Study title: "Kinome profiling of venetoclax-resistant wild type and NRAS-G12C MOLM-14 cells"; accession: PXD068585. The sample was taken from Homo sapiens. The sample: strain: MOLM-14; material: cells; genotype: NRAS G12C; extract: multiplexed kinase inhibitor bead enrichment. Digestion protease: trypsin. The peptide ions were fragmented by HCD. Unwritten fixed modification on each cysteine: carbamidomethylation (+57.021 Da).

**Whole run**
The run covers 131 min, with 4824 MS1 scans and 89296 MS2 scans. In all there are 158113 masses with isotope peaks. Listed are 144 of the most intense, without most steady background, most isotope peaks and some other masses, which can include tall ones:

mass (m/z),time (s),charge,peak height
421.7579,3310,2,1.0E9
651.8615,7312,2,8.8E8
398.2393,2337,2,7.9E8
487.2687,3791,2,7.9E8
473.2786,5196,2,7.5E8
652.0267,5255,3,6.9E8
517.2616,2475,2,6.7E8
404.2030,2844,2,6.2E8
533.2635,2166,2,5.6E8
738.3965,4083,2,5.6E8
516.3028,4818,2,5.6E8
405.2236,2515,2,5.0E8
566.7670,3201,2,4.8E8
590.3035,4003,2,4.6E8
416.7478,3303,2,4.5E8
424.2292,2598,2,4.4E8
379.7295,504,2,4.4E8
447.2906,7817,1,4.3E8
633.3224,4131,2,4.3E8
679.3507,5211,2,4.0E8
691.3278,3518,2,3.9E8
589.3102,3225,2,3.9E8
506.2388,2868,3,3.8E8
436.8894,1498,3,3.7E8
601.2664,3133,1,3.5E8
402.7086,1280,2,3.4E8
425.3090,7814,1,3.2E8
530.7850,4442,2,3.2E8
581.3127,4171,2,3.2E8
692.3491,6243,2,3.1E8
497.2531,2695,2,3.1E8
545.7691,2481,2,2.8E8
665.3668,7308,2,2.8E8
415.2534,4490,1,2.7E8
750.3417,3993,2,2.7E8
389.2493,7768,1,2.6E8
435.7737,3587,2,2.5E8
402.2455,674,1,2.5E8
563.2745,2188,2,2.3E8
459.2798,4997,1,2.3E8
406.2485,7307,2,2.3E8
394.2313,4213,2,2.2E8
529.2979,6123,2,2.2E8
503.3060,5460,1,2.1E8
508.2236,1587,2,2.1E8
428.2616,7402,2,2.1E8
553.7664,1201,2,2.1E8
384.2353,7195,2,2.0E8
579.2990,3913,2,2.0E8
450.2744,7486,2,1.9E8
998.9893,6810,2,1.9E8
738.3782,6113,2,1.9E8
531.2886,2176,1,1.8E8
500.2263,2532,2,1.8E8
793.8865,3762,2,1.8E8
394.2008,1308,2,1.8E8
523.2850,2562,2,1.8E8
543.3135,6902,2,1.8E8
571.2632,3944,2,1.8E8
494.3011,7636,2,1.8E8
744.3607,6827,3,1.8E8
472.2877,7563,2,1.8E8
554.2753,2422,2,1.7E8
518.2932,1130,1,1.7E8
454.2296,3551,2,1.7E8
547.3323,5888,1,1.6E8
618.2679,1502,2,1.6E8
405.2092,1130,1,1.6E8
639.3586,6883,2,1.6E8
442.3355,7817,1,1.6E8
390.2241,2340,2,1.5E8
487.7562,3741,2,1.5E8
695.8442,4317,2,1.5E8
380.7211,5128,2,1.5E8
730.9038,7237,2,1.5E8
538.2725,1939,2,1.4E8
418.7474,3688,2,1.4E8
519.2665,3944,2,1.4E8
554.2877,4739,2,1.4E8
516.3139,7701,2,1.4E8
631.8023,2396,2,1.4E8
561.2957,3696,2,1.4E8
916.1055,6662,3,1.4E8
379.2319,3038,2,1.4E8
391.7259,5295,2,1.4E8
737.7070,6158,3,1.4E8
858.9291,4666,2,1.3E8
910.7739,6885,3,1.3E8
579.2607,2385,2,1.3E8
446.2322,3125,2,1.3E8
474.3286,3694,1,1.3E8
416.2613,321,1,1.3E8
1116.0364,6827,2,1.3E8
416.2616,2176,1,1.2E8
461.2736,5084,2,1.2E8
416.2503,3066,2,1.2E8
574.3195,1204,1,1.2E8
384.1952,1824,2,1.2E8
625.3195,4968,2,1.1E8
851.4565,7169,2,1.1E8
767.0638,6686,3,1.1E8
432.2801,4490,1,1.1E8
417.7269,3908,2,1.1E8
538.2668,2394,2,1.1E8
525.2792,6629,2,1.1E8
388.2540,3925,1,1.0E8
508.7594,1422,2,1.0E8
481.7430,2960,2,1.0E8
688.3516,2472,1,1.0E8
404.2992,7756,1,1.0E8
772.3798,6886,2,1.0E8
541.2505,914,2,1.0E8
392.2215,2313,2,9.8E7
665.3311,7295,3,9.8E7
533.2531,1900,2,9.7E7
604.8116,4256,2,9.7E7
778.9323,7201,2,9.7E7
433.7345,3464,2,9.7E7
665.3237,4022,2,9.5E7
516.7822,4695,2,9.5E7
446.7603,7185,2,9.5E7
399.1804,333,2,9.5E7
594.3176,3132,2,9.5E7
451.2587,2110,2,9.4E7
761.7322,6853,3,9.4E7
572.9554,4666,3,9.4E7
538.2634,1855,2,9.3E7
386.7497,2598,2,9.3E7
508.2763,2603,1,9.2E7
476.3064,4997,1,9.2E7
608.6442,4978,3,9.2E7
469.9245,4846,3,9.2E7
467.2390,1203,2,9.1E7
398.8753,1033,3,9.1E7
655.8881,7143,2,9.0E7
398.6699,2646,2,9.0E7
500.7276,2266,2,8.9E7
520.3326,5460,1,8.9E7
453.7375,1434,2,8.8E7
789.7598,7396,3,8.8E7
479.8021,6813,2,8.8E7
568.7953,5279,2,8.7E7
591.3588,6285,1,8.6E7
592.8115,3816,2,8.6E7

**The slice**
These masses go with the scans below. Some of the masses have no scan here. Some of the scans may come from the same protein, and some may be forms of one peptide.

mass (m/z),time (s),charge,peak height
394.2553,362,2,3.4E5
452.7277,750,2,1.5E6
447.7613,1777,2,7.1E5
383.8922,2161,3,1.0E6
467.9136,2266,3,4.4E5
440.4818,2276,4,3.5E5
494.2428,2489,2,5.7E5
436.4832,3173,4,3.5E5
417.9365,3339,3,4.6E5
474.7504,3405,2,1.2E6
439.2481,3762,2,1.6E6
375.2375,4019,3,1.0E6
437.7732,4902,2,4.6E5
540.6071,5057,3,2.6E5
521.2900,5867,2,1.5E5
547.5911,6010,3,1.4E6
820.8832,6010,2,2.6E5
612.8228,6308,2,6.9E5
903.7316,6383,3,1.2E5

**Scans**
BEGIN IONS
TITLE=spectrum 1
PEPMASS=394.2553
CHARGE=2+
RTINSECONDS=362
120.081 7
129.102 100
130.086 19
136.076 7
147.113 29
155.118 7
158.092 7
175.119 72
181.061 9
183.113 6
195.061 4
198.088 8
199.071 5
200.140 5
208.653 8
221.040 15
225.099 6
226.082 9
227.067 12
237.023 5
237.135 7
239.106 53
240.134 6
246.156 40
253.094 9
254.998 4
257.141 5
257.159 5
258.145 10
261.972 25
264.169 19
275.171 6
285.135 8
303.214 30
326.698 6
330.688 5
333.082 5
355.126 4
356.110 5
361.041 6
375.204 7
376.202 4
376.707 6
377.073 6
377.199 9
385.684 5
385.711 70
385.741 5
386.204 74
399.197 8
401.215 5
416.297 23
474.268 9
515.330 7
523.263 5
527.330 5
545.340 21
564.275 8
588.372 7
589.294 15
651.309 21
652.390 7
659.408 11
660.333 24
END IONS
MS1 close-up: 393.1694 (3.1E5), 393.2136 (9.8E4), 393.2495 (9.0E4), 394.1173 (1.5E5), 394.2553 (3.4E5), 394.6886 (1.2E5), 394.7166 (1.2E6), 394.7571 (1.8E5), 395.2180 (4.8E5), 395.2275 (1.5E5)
Match: KATIVQK
Confidence: 0.90
Source protein: Ribosomal protein S6 kinase alpha-5 (RPS6KA5, O75582)
Explained peaks: 129.102 -> y1-H2O+; 130.086 -> y1-NH3+; 147.113 -> y1+; 183.113 -> b2-NH3+; 200.140 -> b2+; 257.159 -> y2-H2O+; 258.145 -> y2-NH3+; 275.171 -> y2+; 385.741 -> prec-NH3++; 588.372 -> y5+; 659.408 -> y6+

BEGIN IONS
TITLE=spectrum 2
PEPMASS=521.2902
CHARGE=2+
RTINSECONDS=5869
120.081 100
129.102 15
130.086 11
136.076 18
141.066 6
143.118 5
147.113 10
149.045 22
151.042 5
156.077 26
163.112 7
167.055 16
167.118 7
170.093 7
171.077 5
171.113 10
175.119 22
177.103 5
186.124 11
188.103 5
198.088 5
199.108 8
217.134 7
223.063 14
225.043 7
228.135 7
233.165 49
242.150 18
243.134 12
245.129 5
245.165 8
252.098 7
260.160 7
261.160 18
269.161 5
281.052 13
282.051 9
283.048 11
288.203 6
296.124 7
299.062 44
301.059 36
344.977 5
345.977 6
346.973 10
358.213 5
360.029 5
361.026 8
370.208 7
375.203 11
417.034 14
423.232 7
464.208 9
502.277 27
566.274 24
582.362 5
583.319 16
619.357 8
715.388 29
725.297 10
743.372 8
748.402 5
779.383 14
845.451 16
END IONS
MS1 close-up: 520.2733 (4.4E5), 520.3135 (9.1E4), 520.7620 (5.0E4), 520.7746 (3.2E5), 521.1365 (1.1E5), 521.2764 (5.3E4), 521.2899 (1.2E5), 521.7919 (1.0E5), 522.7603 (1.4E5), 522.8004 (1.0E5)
Match: QSPFLVTLH
Confidence: 0.60
Source protein: Ribosomal protein S6 kinase alpha-5 (RPS6KA5, O75582), if the peptide is right
Explained peaks: 120.081 -> immonium F; 156.077 -> y1+; 188.103 -> a2+; 198.088 -> b2-H2O+; 269.161 -> y2+; 296.124 -> b3-NH3+; 370.208 -> y3+; 582.362 -> y5+

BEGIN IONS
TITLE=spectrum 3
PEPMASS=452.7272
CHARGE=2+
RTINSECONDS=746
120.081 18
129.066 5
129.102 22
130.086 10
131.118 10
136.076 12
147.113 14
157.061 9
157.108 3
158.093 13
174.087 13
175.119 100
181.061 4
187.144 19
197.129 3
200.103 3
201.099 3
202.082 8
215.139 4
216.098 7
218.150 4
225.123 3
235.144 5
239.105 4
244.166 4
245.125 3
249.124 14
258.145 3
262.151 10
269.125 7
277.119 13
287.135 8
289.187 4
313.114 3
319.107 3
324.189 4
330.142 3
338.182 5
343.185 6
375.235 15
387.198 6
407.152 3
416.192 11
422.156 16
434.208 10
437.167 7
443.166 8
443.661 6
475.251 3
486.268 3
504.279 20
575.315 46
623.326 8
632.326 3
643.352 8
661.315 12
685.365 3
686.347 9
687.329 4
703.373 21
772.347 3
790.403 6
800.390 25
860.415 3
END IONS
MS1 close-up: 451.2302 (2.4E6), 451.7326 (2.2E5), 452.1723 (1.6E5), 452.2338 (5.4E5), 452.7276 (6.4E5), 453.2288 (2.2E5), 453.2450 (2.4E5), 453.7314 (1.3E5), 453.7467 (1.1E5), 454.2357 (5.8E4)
Match: NSQAEISR
Confidence: 0.99
Source protein: Ribosomal protein S6 kinase alpha-5 (RPS6KA5, O75582)
Explained peaks: 157.108 -> y1-H2O+; 158.093 -> y1-NH3+; 174.087 -> a2+; 175.119 -> y1+; 200.103 -> QA internal; 202.082 -> b2+; 216.098 -> SQ internal; 245.125 -> y2-NH3+; 262.151 -> y2+; 269.125 -> SQA-H2O internal; 287.135 -> SQA internal; 313.114 -> b3-NH3+; 330.142 -> b3+; 343.185 -> y6-H2O++; 375.235 -> y3+; 486.268 -> y4-H2O+; 504.279 -> y4+; 575.315 -> y5+; 685.365 -> y6-H2O+; 686.347 -> y6-NH3+; 703.373 -> y6+; 790.403 -> y7+

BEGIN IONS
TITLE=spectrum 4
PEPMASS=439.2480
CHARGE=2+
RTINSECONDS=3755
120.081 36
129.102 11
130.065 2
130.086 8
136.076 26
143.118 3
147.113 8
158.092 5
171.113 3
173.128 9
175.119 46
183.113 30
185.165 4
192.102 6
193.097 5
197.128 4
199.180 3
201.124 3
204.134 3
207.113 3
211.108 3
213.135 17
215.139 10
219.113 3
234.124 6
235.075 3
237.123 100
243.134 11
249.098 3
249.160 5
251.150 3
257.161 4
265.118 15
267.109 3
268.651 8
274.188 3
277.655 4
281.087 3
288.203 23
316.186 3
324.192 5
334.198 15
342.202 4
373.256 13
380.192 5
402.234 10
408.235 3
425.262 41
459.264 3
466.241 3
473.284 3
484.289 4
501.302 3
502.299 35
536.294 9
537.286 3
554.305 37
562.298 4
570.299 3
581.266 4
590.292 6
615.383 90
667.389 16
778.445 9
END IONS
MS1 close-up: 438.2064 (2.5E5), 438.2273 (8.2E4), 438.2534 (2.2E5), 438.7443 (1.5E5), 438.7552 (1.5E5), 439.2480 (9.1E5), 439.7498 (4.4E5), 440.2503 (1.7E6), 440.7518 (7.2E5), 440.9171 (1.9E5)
Match: (pyro)-QVLEHIR
Confidence: 0.99
Source protein: Ribosomal protein S6 kinase alpha-5 (RPS6KA5, O75582)
Explained peaks: 158.092 -> y1-NH3+; 175.119 -> y1+; 183.113 -> a2+; 193.097 -> b2-H2O+; 211.108 -> b2+; 268.651 -> y4-H2O++; 277.655 -> y4++; 288.203 -> y2+; 324.192 -> b3+; 334.198 -> y5++; 342.202 -> VLE internal; 380.192 -> LEH internal; 408.235 -> y3-NH3+; 425.262 -> y3+; 536.294 -> y4-H2O+; 554.305 -> y4+; 562.298 -> a5+; 590.292 -> b5+; 667.389 -> y5+

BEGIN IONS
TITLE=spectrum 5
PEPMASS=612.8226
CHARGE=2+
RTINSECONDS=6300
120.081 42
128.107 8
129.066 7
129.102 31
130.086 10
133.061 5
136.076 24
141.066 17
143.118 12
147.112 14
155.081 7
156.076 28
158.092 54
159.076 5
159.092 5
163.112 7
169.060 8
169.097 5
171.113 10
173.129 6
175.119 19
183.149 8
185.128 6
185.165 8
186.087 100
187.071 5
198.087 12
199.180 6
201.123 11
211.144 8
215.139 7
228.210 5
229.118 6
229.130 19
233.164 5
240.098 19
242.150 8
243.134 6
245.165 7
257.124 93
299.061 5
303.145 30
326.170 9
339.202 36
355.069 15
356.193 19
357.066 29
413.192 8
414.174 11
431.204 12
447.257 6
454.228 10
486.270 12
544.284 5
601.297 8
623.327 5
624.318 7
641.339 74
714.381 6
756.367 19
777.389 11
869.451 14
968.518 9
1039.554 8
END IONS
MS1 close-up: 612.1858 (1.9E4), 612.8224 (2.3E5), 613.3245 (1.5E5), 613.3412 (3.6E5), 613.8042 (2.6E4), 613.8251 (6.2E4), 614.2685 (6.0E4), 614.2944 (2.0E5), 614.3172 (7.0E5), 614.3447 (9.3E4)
Match: NAAVIDPLQFH
Confidence: 0.99
Source protein: Ribosomal protein S6 kinase alpha-5 (RPS6KA5, O75582)
Explained peaks: 120.081 -> immonium F; 143.118 -> AV-CO internal; 156.076 -> y1+; 158.092 -> a2+; 169.060 -> b2-NH3+; 171.113 -> AV internal; 183.149 -> PL-CO internal; 186.087 -> b2+; 201.123 -> ID-CO internal; 211.144 -> PL internal; 229.118 -> ID internal; 229.130 -> a3+; 240.098 -> b3-NH3+; 242.150 -> LQ internal; 257.124 -> b3+; 303.145 -> y2+; 326.170 -> IDP internal; 339.202 -> PLQ internal; 356.193 -> b4+; 413.192 -> y3-H2O+; 414.174 -> y3-NH3+; 431.204 -> y3+; 454.228 -> DPLQ internal; 486.270 -> PLQF internal; 544.284 -> y4+; 624.318 -> y5-NH3+; 641.339 -> y5+; 756.367 -> y6+; 869.451 -> y7+; 968.518 -> y8+; 1039.554 -> y9+

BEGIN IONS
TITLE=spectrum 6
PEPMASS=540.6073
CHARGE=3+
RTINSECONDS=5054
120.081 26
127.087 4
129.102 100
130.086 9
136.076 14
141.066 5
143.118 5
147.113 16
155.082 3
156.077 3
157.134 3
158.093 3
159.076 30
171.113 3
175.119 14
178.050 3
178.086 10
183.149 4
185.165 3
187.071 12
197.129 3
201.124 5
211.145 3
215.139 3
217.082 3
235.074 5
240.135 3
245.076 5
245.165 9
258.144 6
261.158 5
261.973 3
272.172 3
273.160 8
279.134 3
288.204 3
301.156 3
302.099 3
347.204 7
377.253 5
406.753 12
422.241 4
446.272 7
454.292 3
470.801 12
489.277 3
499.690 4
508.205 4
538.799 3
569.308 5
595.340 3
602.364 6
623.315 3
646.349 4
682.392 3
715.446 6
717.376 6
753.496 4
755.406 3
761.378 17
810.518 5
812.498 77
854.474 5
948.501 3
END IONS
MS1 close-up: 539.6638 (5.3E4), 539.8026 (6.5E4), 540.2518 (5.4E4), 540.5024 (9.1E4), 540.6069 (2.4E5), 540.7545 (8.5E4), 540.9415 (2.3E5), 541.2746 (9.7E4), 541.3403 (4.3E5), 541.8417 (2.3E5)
Match: DADEIKEHLFFQK
Confidence: 0.99
Source protein: Ribosomal protein S6 kinase alpha-5 (RPS6KA5, O75582)
Explained peaks: 120.081 -> immonium F; 129.102 -> y1-H2O+; 130.086 -> y1-NH3+; 147.113 -> y1+; 159.076 -> a2+; 187.071 -> b2+; 258.144 -> y2-NH3+; 302.099 -> b3+; 422.241 -> y3+; 538.799 -> y8++; 569.308 -> y4+; 595.340 -> y9++; 682.392 -> y5+; 717.376 -> y11++; 948.501 -> y7+

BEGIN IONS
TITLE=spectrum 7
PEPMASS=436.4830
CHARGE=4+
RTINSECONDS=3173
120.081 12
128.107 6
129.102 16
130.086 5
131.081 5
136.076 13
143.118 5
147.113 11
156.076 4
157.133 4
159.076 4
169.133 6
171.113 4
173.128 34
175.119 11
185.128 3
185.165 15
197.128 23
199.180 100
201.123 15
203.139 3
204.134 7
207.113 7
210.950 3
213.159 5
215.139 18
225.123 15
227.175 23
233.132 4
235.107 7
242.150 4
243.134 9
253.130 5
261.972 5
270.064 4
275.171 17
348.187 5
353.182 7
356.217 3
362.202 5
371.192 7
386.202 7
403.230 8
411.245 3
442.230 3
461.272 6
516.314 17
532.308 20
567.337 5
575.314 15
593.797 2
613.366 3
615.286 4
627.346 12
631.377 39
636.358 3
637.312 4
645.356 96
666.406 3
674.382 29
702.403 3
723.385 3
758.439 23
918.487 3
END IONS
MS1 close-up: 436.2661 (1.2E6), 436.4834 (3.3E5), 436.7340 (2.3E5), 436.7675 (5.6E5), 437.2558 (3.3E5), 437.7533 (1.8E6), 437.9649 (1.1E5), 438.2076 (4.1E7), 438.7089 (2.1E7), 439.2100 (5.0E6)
Match: LVSAVSHMHDVGVVHR
Confidence: 0.90
Source protein: Ribosomal protein S6 kinase alpha-5 (RPS6KA5, O75582)
Explained peaks: 175.119 -> y1+; 185.165 -> a2+; 213.159 -> b2+; 411.245 -> y3+; 567.337 -> y5+; 593.797 -> y10++; 637.312 -> y11++; 666.406 -> y6+; 918.487 -> y8+

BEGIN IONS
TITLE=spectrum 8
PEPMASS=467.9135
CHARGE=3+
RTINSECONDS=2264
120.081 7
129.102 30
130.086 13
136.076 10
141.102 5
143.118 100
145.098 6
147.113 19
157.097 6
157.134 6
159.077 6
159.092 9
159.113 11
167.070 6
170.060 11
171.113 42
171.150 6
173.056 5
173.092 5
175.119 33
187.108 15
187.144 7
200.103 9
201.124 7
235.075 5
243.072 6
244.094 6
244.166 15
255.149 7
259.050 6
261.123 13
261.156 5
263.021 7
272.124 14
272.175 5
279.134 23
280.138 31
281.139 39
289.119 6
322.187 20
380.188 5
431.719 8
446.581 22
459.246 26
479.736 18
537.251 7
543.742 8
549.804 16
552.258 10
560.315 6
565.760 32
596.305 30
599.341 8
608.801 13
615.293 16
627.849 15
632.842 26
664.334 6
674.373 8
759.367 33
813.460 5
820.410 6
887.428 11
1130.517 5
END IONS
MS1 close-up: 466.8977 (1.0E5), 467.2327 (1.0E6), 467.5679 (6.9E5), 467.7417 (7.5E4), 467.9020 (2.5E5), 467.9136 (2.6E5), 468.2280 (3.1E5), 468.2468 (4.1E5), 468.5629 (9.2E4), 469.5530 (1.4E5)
Match: M(ox)GVERPGVTNVAR
Confidence: 0.90
Source protein: Ribosomal protein S6 kinase alpha-5 (RPS6KA5, O75582)
Explained peaks: 175.119 -> y1+; 446.581 -> prec-CH4SO+++; 549.804 -> y10++; 560.315 -> y5+; 599.341 -> y11++; 627.849 -> y12++; 813.460 -> y8+

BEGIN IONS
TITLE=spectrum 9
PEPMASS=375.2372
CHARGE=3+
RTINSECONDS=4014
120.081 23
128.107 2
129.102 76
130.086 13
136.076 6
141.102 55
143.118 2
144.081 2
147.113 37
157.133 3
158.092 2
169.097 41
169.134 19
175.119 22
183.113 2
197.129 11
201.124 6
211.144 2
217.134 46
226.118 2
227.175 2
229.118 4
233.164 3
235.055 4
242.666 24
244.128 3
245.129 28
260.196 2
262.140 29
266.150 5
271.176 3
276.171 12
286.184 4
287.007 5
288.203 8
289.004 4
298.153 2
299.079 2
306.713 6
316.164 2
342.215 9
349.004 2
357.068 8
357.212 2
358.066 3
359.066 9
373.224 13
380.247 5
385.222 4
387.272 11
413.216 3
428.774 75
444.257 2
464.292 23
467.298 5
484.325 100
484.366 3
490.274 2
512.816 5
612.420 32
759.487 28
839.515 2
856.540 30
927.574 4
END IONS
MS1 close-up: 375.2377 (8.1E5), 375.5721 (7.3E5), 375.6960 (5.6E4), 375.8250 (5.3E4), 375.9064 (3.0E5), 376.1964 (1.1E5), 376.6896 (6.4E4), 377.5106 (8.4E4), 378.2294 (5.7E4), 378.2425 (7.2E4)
Match: VPAPFKPVIR
Confidence: 0.99
Source protein: Ribosomal protein S6 kinase alpha-5 (RPS6KA5, O75582)
Explained peaks: 120.081 -> immonium F; 141.102 -> PA-CO internal; 158.092 -> y1-NH3+; 169.097 -> PA internal; 169.134 -> a2+; 175.119 -> y1+; 197.129 -> b2+; 217.134 -> PF-CO internal; 242.666 -> y4++; 245.129 -> PF internal; 266.150 -> PAP internal; 271.176 -> y2-NH3+; 276.171 -> FK internal; 286.184 -> y7+++; 288.203 -> y2+; 306.713 -> y5++; 316.164 -> APF internal; 342.215 -> y9+++; 373.224 -> PFK internal; 380.247 -> y6++; 387.272 -> y3+; 413.216 -> PAPF internal; 428.774 -> y7++; 464.292 -> y8++; 467.298 -> y4-NH3+; 484.325 -> y4+; 512.816 -> y9++; 612.420 -> y5+; 759.487 -> y6+; 839.515 -> y7-NH3+; 856.540 -> y7+; 927.574 -> y8+

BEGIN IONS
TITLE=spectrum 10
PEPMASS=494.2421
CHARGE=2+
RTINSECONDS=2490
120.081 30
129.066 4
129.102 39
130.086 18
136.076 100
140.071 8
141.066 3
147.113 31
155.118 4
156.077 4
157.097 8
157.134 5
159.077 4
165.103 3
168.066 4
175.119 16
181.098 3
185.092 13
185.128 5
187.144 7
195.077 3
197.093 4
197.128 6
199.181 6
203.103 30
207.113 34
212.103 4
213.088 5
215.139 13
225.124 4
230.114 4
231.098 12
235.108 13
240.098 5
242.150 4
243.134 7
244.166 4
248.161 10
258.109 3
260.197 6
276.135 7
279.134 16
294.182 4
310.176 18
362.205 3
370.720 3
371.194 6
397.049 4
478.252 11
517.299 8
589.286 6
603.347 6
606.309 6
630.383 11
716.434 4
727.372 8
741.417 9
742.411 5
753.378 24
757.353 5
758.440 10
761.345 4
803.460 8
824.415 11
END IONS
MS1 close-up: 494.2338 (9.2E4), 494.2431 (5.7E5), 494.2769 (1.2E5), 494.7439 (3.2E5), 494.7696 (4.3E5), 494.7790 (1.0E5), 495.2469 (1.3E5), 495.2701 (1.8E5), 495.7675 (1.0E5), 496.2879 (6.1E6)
Match: YAFQTETK
Confidence: 0.99
Source protein: Ribosomal protein S6 kinase alpha-5 (RPS6KA5, O75582)
Explained peaks: 120.081 -> immonium F; 129.102 -> y1-H2O+; 130.086 -> y1-NH3+; 136.076 -> immonium Y; 147.113 -> y1+; 203.103 -> TE-CO internal; 207.113 -> a2+; 212.103 -> QT-H2O internal; 213.088 -> TE-H2O internal; 230.114 -> QT internal; 231.098 -> TE internal; 235.108 -> b2+; 248.161 -> y2+; 276.135 -> FQ internal; 478.252 -> y4+; 589.286 -> y5-NH3+; 606.309 -> y5+; 753.378 -> y6+; 824.415 -> y7+

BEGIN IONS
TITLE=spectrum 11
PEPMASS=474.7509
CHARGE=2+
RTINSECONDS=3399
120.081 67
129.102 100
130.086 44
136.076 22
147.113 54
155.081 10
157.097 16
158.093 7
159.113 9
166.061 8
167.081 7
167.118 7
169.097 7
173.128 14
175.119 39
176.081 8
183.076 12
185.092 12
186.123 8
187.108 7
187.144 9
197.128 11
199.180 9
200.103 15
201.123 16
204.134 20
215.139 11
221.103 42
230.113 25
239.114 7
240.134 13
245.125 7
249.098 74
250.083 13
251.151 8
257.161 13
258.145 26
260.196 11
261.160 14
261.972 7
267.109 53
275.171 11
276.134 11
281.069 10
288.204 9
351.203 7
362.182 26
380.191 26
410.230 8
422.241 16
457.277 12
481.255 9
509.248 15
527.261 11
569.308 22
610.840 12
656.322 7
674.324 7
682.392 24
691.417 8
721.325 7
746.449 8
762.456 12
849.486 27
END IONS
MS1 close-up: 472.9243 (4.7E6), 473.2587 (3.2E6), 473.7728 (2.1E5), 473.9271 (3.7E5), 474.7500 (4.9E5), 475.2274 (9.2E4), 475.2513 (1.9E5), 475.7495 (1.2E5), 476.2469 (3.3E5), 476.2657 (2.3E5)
Against scan 6, the neutral mass is about 671.31 Da lighter. Recurring here: that scan's y1+, y3+, y4+ and y5+.
Match: EHLFFQK
Confidence: 0.99
Source protein: Ribosomal protein S6 kinase alpha-5 (RPS6KA5, O75582)
Explained peaks: 120.081 -> immonium F; 129.102 -> y1-H2O+; 130.086 -> y1-NH3+; 147.113 -> y1+; 239.114 -> a2+; 249.098 -> b2-H2O+; 251.151 -> HL internal; 257.161 -> y2-H2O+; 258.145 -> y2-NH3+; 261.160 -> LF internal; 267.109 -> b2+; 275.171 -> y2+; 276.134 -> FQ internal; 362.182 -> b3-H2O+; 380.191 -> b3+; 410.230 -> y6++; 422.241 -> y3+; 509.248 -> b4-H2O+; 527.261 -> b4+; 569.308 -> y4+; 656.322 -> b5-H2O+; 674.324 -> b5+; 682.392 -> y5+

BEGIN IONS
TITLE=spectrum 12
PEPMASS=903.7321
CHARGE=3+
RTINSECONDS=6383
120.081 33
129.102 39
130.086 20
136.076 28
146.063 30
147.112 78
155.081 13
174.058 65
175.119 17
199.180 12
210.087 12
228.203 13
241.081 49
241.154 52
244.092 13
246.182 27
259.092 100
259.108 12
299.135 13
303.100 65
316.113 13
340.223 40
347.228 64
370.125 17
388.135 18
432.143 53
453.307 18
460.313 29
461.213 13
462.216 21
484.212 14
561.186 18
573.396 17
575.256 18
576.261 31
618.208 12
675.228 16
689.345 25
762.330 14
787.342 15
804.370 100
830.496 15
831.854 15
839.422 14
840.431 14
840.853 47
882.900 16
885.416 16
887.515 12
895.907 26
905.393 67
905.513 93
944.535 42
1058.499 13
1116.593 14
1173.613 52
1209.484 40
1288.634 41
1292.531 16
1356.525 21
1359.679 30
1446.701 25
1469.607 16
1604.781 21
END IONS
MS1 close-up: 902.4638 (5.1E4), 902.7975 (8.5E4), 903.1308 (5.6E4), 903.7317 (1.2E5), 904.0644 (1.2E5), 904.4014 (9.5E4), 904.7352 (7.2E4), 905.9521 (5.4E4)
Match: (ac)-MEEEGGSSGGAAGTSADGGDGGEQLLTVK
Confidence: 0.99
Source protein: Ribosomal protein S6 kinase alpha-5 (RPS6KA5, O75582)
Explained peaks: 129.102 -> y1-H2O+; 130.086 -> y1-NH3+; 146.063 -> a1+; 147.112 -> y1+; 174.058 -> b1+; 244.092 -> EGG internal; 246.182 -> y2+; 303.100 -> b2+; 316.113 -> EEG internal; 347.228 -> y3+; 370.125 -> EEE-H2O internal; 388.135 -> EEE internal; 432.143 -> b3+; 460.313 -> y4+; 561.186 -> b4+; 573.396 -> y5+; 618.208 -> b5+; 675.228 -> b6+; 830.496 -> y7+; 887.515 -> y8+; 944.535 -> y9+; 1116.593 -> y11+; 1173.613 -> y12+; 1288.634 -> y13+; 1359.679 -> y14+; 1446.701 -> y15+; 1604.781 -> y17+

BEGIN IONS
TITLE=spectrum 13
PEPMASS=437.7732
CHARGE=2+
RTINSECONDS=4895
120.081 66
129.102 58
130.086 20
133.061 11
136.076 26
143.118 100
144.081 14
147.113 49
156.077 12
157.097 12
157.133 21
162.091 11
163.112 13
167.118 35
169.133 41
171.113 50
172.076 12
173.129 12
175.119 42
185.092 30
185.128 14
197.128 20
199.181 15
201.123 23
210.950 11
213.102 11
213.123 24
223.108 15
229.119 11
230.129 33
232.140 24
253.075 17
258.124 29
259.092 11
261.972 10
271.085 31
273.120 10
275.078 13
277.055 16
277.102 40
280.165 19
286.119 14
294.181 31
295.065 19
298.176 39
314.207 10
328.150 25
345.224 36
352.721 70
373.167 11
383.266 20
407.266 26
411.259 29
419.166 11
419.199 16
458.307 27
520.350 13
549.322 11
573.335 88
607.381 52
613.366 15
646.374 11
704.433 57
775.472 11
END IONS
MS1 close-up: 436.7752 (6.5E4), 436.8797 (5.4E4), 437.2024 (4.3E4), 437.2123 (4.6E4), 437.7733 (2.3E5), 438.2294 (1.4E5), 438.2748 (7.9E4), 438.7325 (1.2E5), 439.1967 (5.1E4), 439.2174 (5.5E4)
Match: VAPSILFK
Confidence: 0.99
Source protein: Ribosomal protein S6 kinase alpha-5 (RPS6KA5, O75582)
Explained peaks: 120.081 -> immonium F; 129.102 -> y1-H2O+; 130.086 -> y1-NH3+; 143.118 -> a2+; 147.113 -> y1+; 171.113 -> b2+; 280.165 -> PSI-H2O internal; 294.181 -> y2+; 298.176 -> PSI internal; 314.207 -> SIL internal; 352.721 -> y6++; 407.266 -> y3+; 411.259 -> PSIL internal; 520.350 -> y4+; 607.381 -> y5+; 704.433 -> y6+; 775.472 -> y7+

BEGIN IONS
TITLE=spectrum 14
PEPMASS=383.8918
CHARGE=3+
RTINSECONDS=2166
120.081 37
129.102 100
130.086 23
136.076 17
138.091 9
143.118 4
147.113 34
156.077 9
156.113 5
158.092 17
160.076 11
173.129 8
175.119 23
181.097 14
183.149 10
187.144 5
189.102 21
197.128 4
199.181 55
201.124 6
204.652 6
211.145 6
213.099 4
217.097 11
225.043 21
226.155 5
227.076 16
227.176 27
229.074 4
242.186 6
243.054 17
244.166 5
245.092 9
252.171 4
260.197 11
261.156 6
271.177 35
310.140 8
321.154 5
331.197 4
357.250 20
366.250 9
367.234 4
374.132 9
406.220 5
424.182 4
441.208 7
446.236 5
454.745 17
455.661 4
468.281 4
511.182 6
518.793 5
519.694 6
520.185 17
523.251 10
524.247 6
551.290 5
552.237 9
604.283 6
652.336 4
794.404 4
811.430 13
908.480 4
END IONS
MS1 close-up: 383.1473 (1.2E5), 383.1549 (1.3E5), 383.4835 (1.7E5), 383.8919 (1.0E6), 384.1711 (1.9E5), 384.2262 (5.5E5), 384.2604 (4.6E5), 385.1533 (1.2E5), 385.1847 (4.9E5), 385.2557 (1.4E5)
Match: LKPPDNQPLK
Confidence: 0.99
Source protein: Ribosomal protein S6 kinase alpha-5 (RPS6KA5, O75582)
Explained peaks: 129.102 -> y1-H2O+; 130.086 -> y1-NH3+; 147.113 -> y1+; 242.186 -> b2+; 260.197 -> y2+; 357.250 -> y3+; 406.220 -> y7++; 446.236 -> y8-NH3++; 454.745 -> y8++; 468.281 -> y4-NH3+; 518.793 -> y9++; 794.404 -> y7-NH3+; 811.430 -> y7+; 908.480 -> y8+

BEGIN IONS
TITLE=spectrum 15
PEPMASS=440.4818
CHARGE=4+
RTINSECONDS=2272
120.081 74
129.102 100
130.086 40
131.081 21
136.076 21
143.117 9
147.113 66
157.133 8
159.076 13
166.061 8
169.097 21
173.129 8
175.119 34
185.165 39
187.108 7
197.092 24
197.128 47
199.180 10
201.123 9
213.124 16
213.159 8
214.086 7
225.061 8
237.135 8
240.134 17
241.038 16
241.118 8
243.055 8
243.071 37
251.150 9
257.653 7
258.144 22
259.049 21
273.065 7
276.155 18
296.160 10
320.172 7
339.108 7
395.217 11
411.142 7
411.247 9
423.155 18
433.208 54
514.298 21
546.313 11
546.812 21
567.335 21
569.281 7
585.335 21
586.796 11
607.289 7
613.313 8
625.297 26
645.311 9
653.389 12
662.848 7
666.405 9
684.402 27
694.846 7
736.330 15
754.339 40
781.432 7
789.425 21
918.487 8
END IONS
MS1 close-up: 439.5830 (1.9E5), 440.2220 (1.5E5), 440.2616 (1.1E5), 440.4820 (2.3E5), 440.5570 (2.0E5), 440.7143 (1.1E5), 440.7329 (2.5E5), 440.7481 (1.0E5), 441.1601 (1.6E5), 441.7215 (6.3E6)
Relative to scan 7, this peptide measures about 16.00 Da heavier. Recurring here: scan 7's b2+, y1+, y3+, y5+, y6+ and y8+. Shifted by that mass, divided by the ion's charge: that scan's y11++ to 645.311.
Match: LVSAVSHM(ox)HDVGVVHR
Confidence: 0.90
Source protein: Ribosomal protein S6 kinase alpha-5 (RPS6KA5, O75582)
Explained peaks: 175.119 -> y1+; 185.165 -> a2+; 213.159 -> b2+; 411.247 -> y3+; 567.335 -> y5+; 613.313 -> y11-CH4SO++; 625.297 -> b12++; 645.311 -> y11++; 662.848 -> y12-CH4SO++; 666.405 -> y6+; 694.846 -> y12++; 781.432 -> y7+; 918.487 -> y8+

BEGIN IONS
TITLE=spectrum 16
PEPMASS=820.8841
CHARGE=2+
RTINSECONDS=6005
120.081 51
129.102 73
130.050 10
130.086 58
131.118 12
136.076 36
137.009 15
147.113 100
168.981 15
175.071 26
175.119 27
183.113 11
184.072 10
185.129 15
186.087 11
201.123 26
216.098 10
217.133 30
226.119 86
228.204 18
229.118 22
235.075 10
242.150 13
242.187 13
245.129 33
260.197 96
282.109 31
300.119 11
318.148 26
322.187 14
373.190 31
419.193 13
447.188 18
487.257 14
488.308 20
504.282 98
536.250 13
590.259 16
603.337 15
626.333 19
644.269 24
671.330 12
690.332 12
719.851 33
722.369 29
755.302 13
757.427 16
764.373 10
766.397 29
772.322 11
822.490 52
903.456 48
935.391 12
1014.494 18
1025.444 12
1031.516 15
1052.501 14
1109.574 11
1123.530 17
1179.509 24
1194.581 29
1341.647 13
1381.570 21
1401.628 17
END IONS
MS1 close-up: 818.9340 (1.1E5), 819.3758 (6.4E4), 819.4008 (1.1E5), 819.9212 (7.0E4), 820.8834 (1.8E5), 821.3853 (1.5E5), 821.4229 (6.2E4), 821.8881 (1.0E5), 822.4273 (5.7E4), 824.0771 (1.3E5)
Match: DSPFYQHYDLDLK
Confidence: 0.99
Source protein: Ribosomal protein S6 kinase alpha-5 (RPS6KA5, O75582)
Explained peaks: 120.081 -> immonium F; 129.102 -> y1-H2O+; 130.086 -> y1-NH3+; 136.076 -> immonium Y; 147.113 -> y1+; 175.071 -> a2+; 201.123 -> DL-CO internal; 217.133 -> PF-CO internal; 229.118 -> DL internal; 242.187 -> y2-H2O+; 245.129 -> PF internal; 260.197 -> y2+; 282.109 -> b3-H2O+; 300.119 -> b3+; 419.193 -> a4+; 447.188 -> b4+; 488.308 -> y4+; 536.250 -> PFYQ internal; 603.337 -> y5+; 671.330 -> y10++; 719.851 -> y11++; 766.397 -> y6+; 903.456 -> y7+; 1014.494 -> y8-NH3+; 1031.516 -> y8+; 1194.581 -> y9+; 1341.647 -> y10+; 1381.570 -> b11+

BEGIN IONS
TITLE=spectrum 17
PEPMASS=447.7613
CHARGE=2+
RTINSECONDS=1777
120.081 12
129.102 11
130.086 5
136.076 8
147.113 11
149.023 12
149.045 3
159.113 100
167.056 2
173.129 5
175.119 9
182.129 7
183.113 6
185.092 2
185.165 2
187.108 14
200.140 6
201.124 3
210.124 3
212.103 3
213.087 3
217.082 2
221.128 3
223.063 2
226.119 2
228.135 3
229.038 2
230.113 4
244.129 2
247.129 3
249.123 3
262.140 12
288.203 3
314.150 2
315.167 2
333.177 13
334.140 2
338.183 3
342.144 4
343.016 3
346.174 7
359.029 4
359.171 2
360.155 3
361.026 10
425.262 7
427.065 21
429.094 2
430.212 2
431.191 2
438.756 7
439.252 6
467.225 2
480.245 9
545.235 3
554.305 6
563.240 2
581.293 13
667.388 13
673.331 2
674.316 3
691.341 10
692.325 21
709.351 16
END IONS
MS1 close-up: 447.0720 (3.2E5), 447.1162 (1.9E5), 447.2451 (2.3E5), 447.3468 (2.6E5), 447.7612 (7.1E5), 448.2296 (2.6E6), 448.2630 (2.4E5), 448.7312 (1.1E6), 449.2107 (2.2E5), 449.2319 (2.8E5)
Relative to scan 4, the neutral mass is about 17.03 Da heavier. Shared peaks include scan 4's y1+, y2+, y3+, y4+ and y5+. Moved by the same mass: scan 4's b2+ to 228.135.
Match: QVLEHIR
Confidence: 0.90
Source protein: Ribosomal protein S6 kinase alpha-5 (RPS6KA5, O75582)
Explained peaks: 175.119 -> y1+; 200.140 -> a2+; 210.124 -> b2-H2O+; 228.135 -> b2+; 288.203 -> y2+; 425.262 -> y3+; 438.756 -> prec-H2O++; 439.252 -> prec-NH3++; 554.305 -> y4+; 667.388 -> y5+

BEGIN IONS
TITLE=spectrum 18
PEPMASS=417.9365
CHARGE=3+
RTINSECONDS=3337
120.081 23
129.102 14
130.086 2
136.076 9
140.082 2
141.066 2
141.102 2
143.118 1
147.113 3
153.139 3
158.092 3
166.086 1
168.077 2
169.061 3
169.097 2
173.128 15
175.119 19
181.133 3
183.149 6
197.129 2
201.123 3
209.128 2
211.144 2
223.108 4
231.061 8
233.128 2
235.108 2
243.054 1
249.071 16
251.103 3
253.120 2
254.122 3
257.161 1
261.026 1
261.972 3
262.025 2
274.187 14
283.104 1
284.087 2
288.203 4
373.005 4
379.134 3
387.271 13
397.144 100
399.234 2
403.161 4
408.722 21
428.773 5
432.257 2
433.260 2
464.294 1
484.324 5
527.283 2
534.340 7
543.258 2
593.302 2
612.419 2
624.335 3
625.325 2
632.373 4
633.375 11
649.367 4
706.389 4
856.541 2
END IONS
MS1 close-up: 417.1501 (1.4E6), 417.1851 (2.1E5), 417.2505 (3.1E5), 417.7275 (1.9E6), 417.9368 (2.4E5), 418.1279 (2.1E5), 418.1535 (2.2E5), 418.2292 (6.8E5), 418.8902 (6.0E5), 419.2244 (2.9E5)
Compared with scan 9, the neutral mass is about 128.10 Da heavier. Shared peaks include scan 9's y1+, y2+, y3+, y4+, y5+, y7+, y7++ and y8++.
Match: KVPAPFKPVIR
Confidence: 0.99
Source protein: Ribosomal protein S6 kinase alpha-5 (RPS6KA5, O75582)
Explained peaks: 120.081 -> immonium F; 158.092 -> y1-NH3+; 175.119 -> y1+; 211.144 -> b2-NH3+; 288.203 -> y2+; 387.271 -> y3+; 428.773 -> y7++; 464.294 -> y8++; 484.324 -> y4+; 612.419 -> y5+; 856.541 -> y7+

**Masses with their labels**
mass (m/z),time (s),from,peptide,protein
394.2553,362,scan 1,KATIVQK,RPS6KA5
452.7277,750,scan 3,NSQAEISR,RPS6KA5
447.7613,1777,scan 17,QVLEHIR,RPS6KA5
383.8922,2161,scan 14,LKPPDNQPLK,RPS6KA5
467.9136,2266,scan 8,M(ox)GVERPGVTNVAR,RPS6KA5
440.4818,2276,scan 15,LVSAVSHM(ox)HDVGVVHR,RPS6KA5
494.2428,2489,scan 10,YAFQTETK,RPS6KA5
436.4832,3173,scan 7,LVSAVSHMHDVGVVHR,RPS6KA5
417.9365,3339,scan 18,KVPAPFKPVIR,RPS6KA5
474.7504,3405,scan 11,EHLFFQK,RPS6KA5
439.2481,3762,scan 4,(pyro)-QVLEHIR,RPS6KA5
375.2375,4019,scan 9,VPAPFKPVIR,RPS6KA5
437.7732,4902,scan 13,VAPSILFK,RPS6KA5
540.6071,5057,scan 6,DADEIKEHLFFQK,RPS6KA5
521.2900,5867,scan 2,QSPFLVTLH (uncertain),"RPS6KA5, if the peptide is right"
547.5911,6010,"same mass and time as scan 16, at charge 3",DSPFYQHYDLDLK,RPS6KA5
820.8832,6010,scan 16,DSPFYQHYDLDLK,RPS6KA5
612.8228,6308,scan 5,NAAVIDPLQFH,RPS6KA5
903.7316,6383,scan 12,(ac)-MEEEGGSSGGAAGTSADGGDGGEQLLTVK,RPS6KA5

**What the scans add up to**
- Scans 1, 3, 4, 5, 6, 7, 8, 9, 10, 11, 12, 13, 14, 15, 16, 17 and 18: 15 peptides of Ribosomal protein S6 kinase alpha-5 (RPS6KA5, O75582). These scans cover residues 1-29, 85-91, 103-109, 119-126, 262-269, 308-320, 330-340, 378-385, 387-410, 416-428, 528-543 and 571-580 of its 802 residues. Scan 2 may belong here too.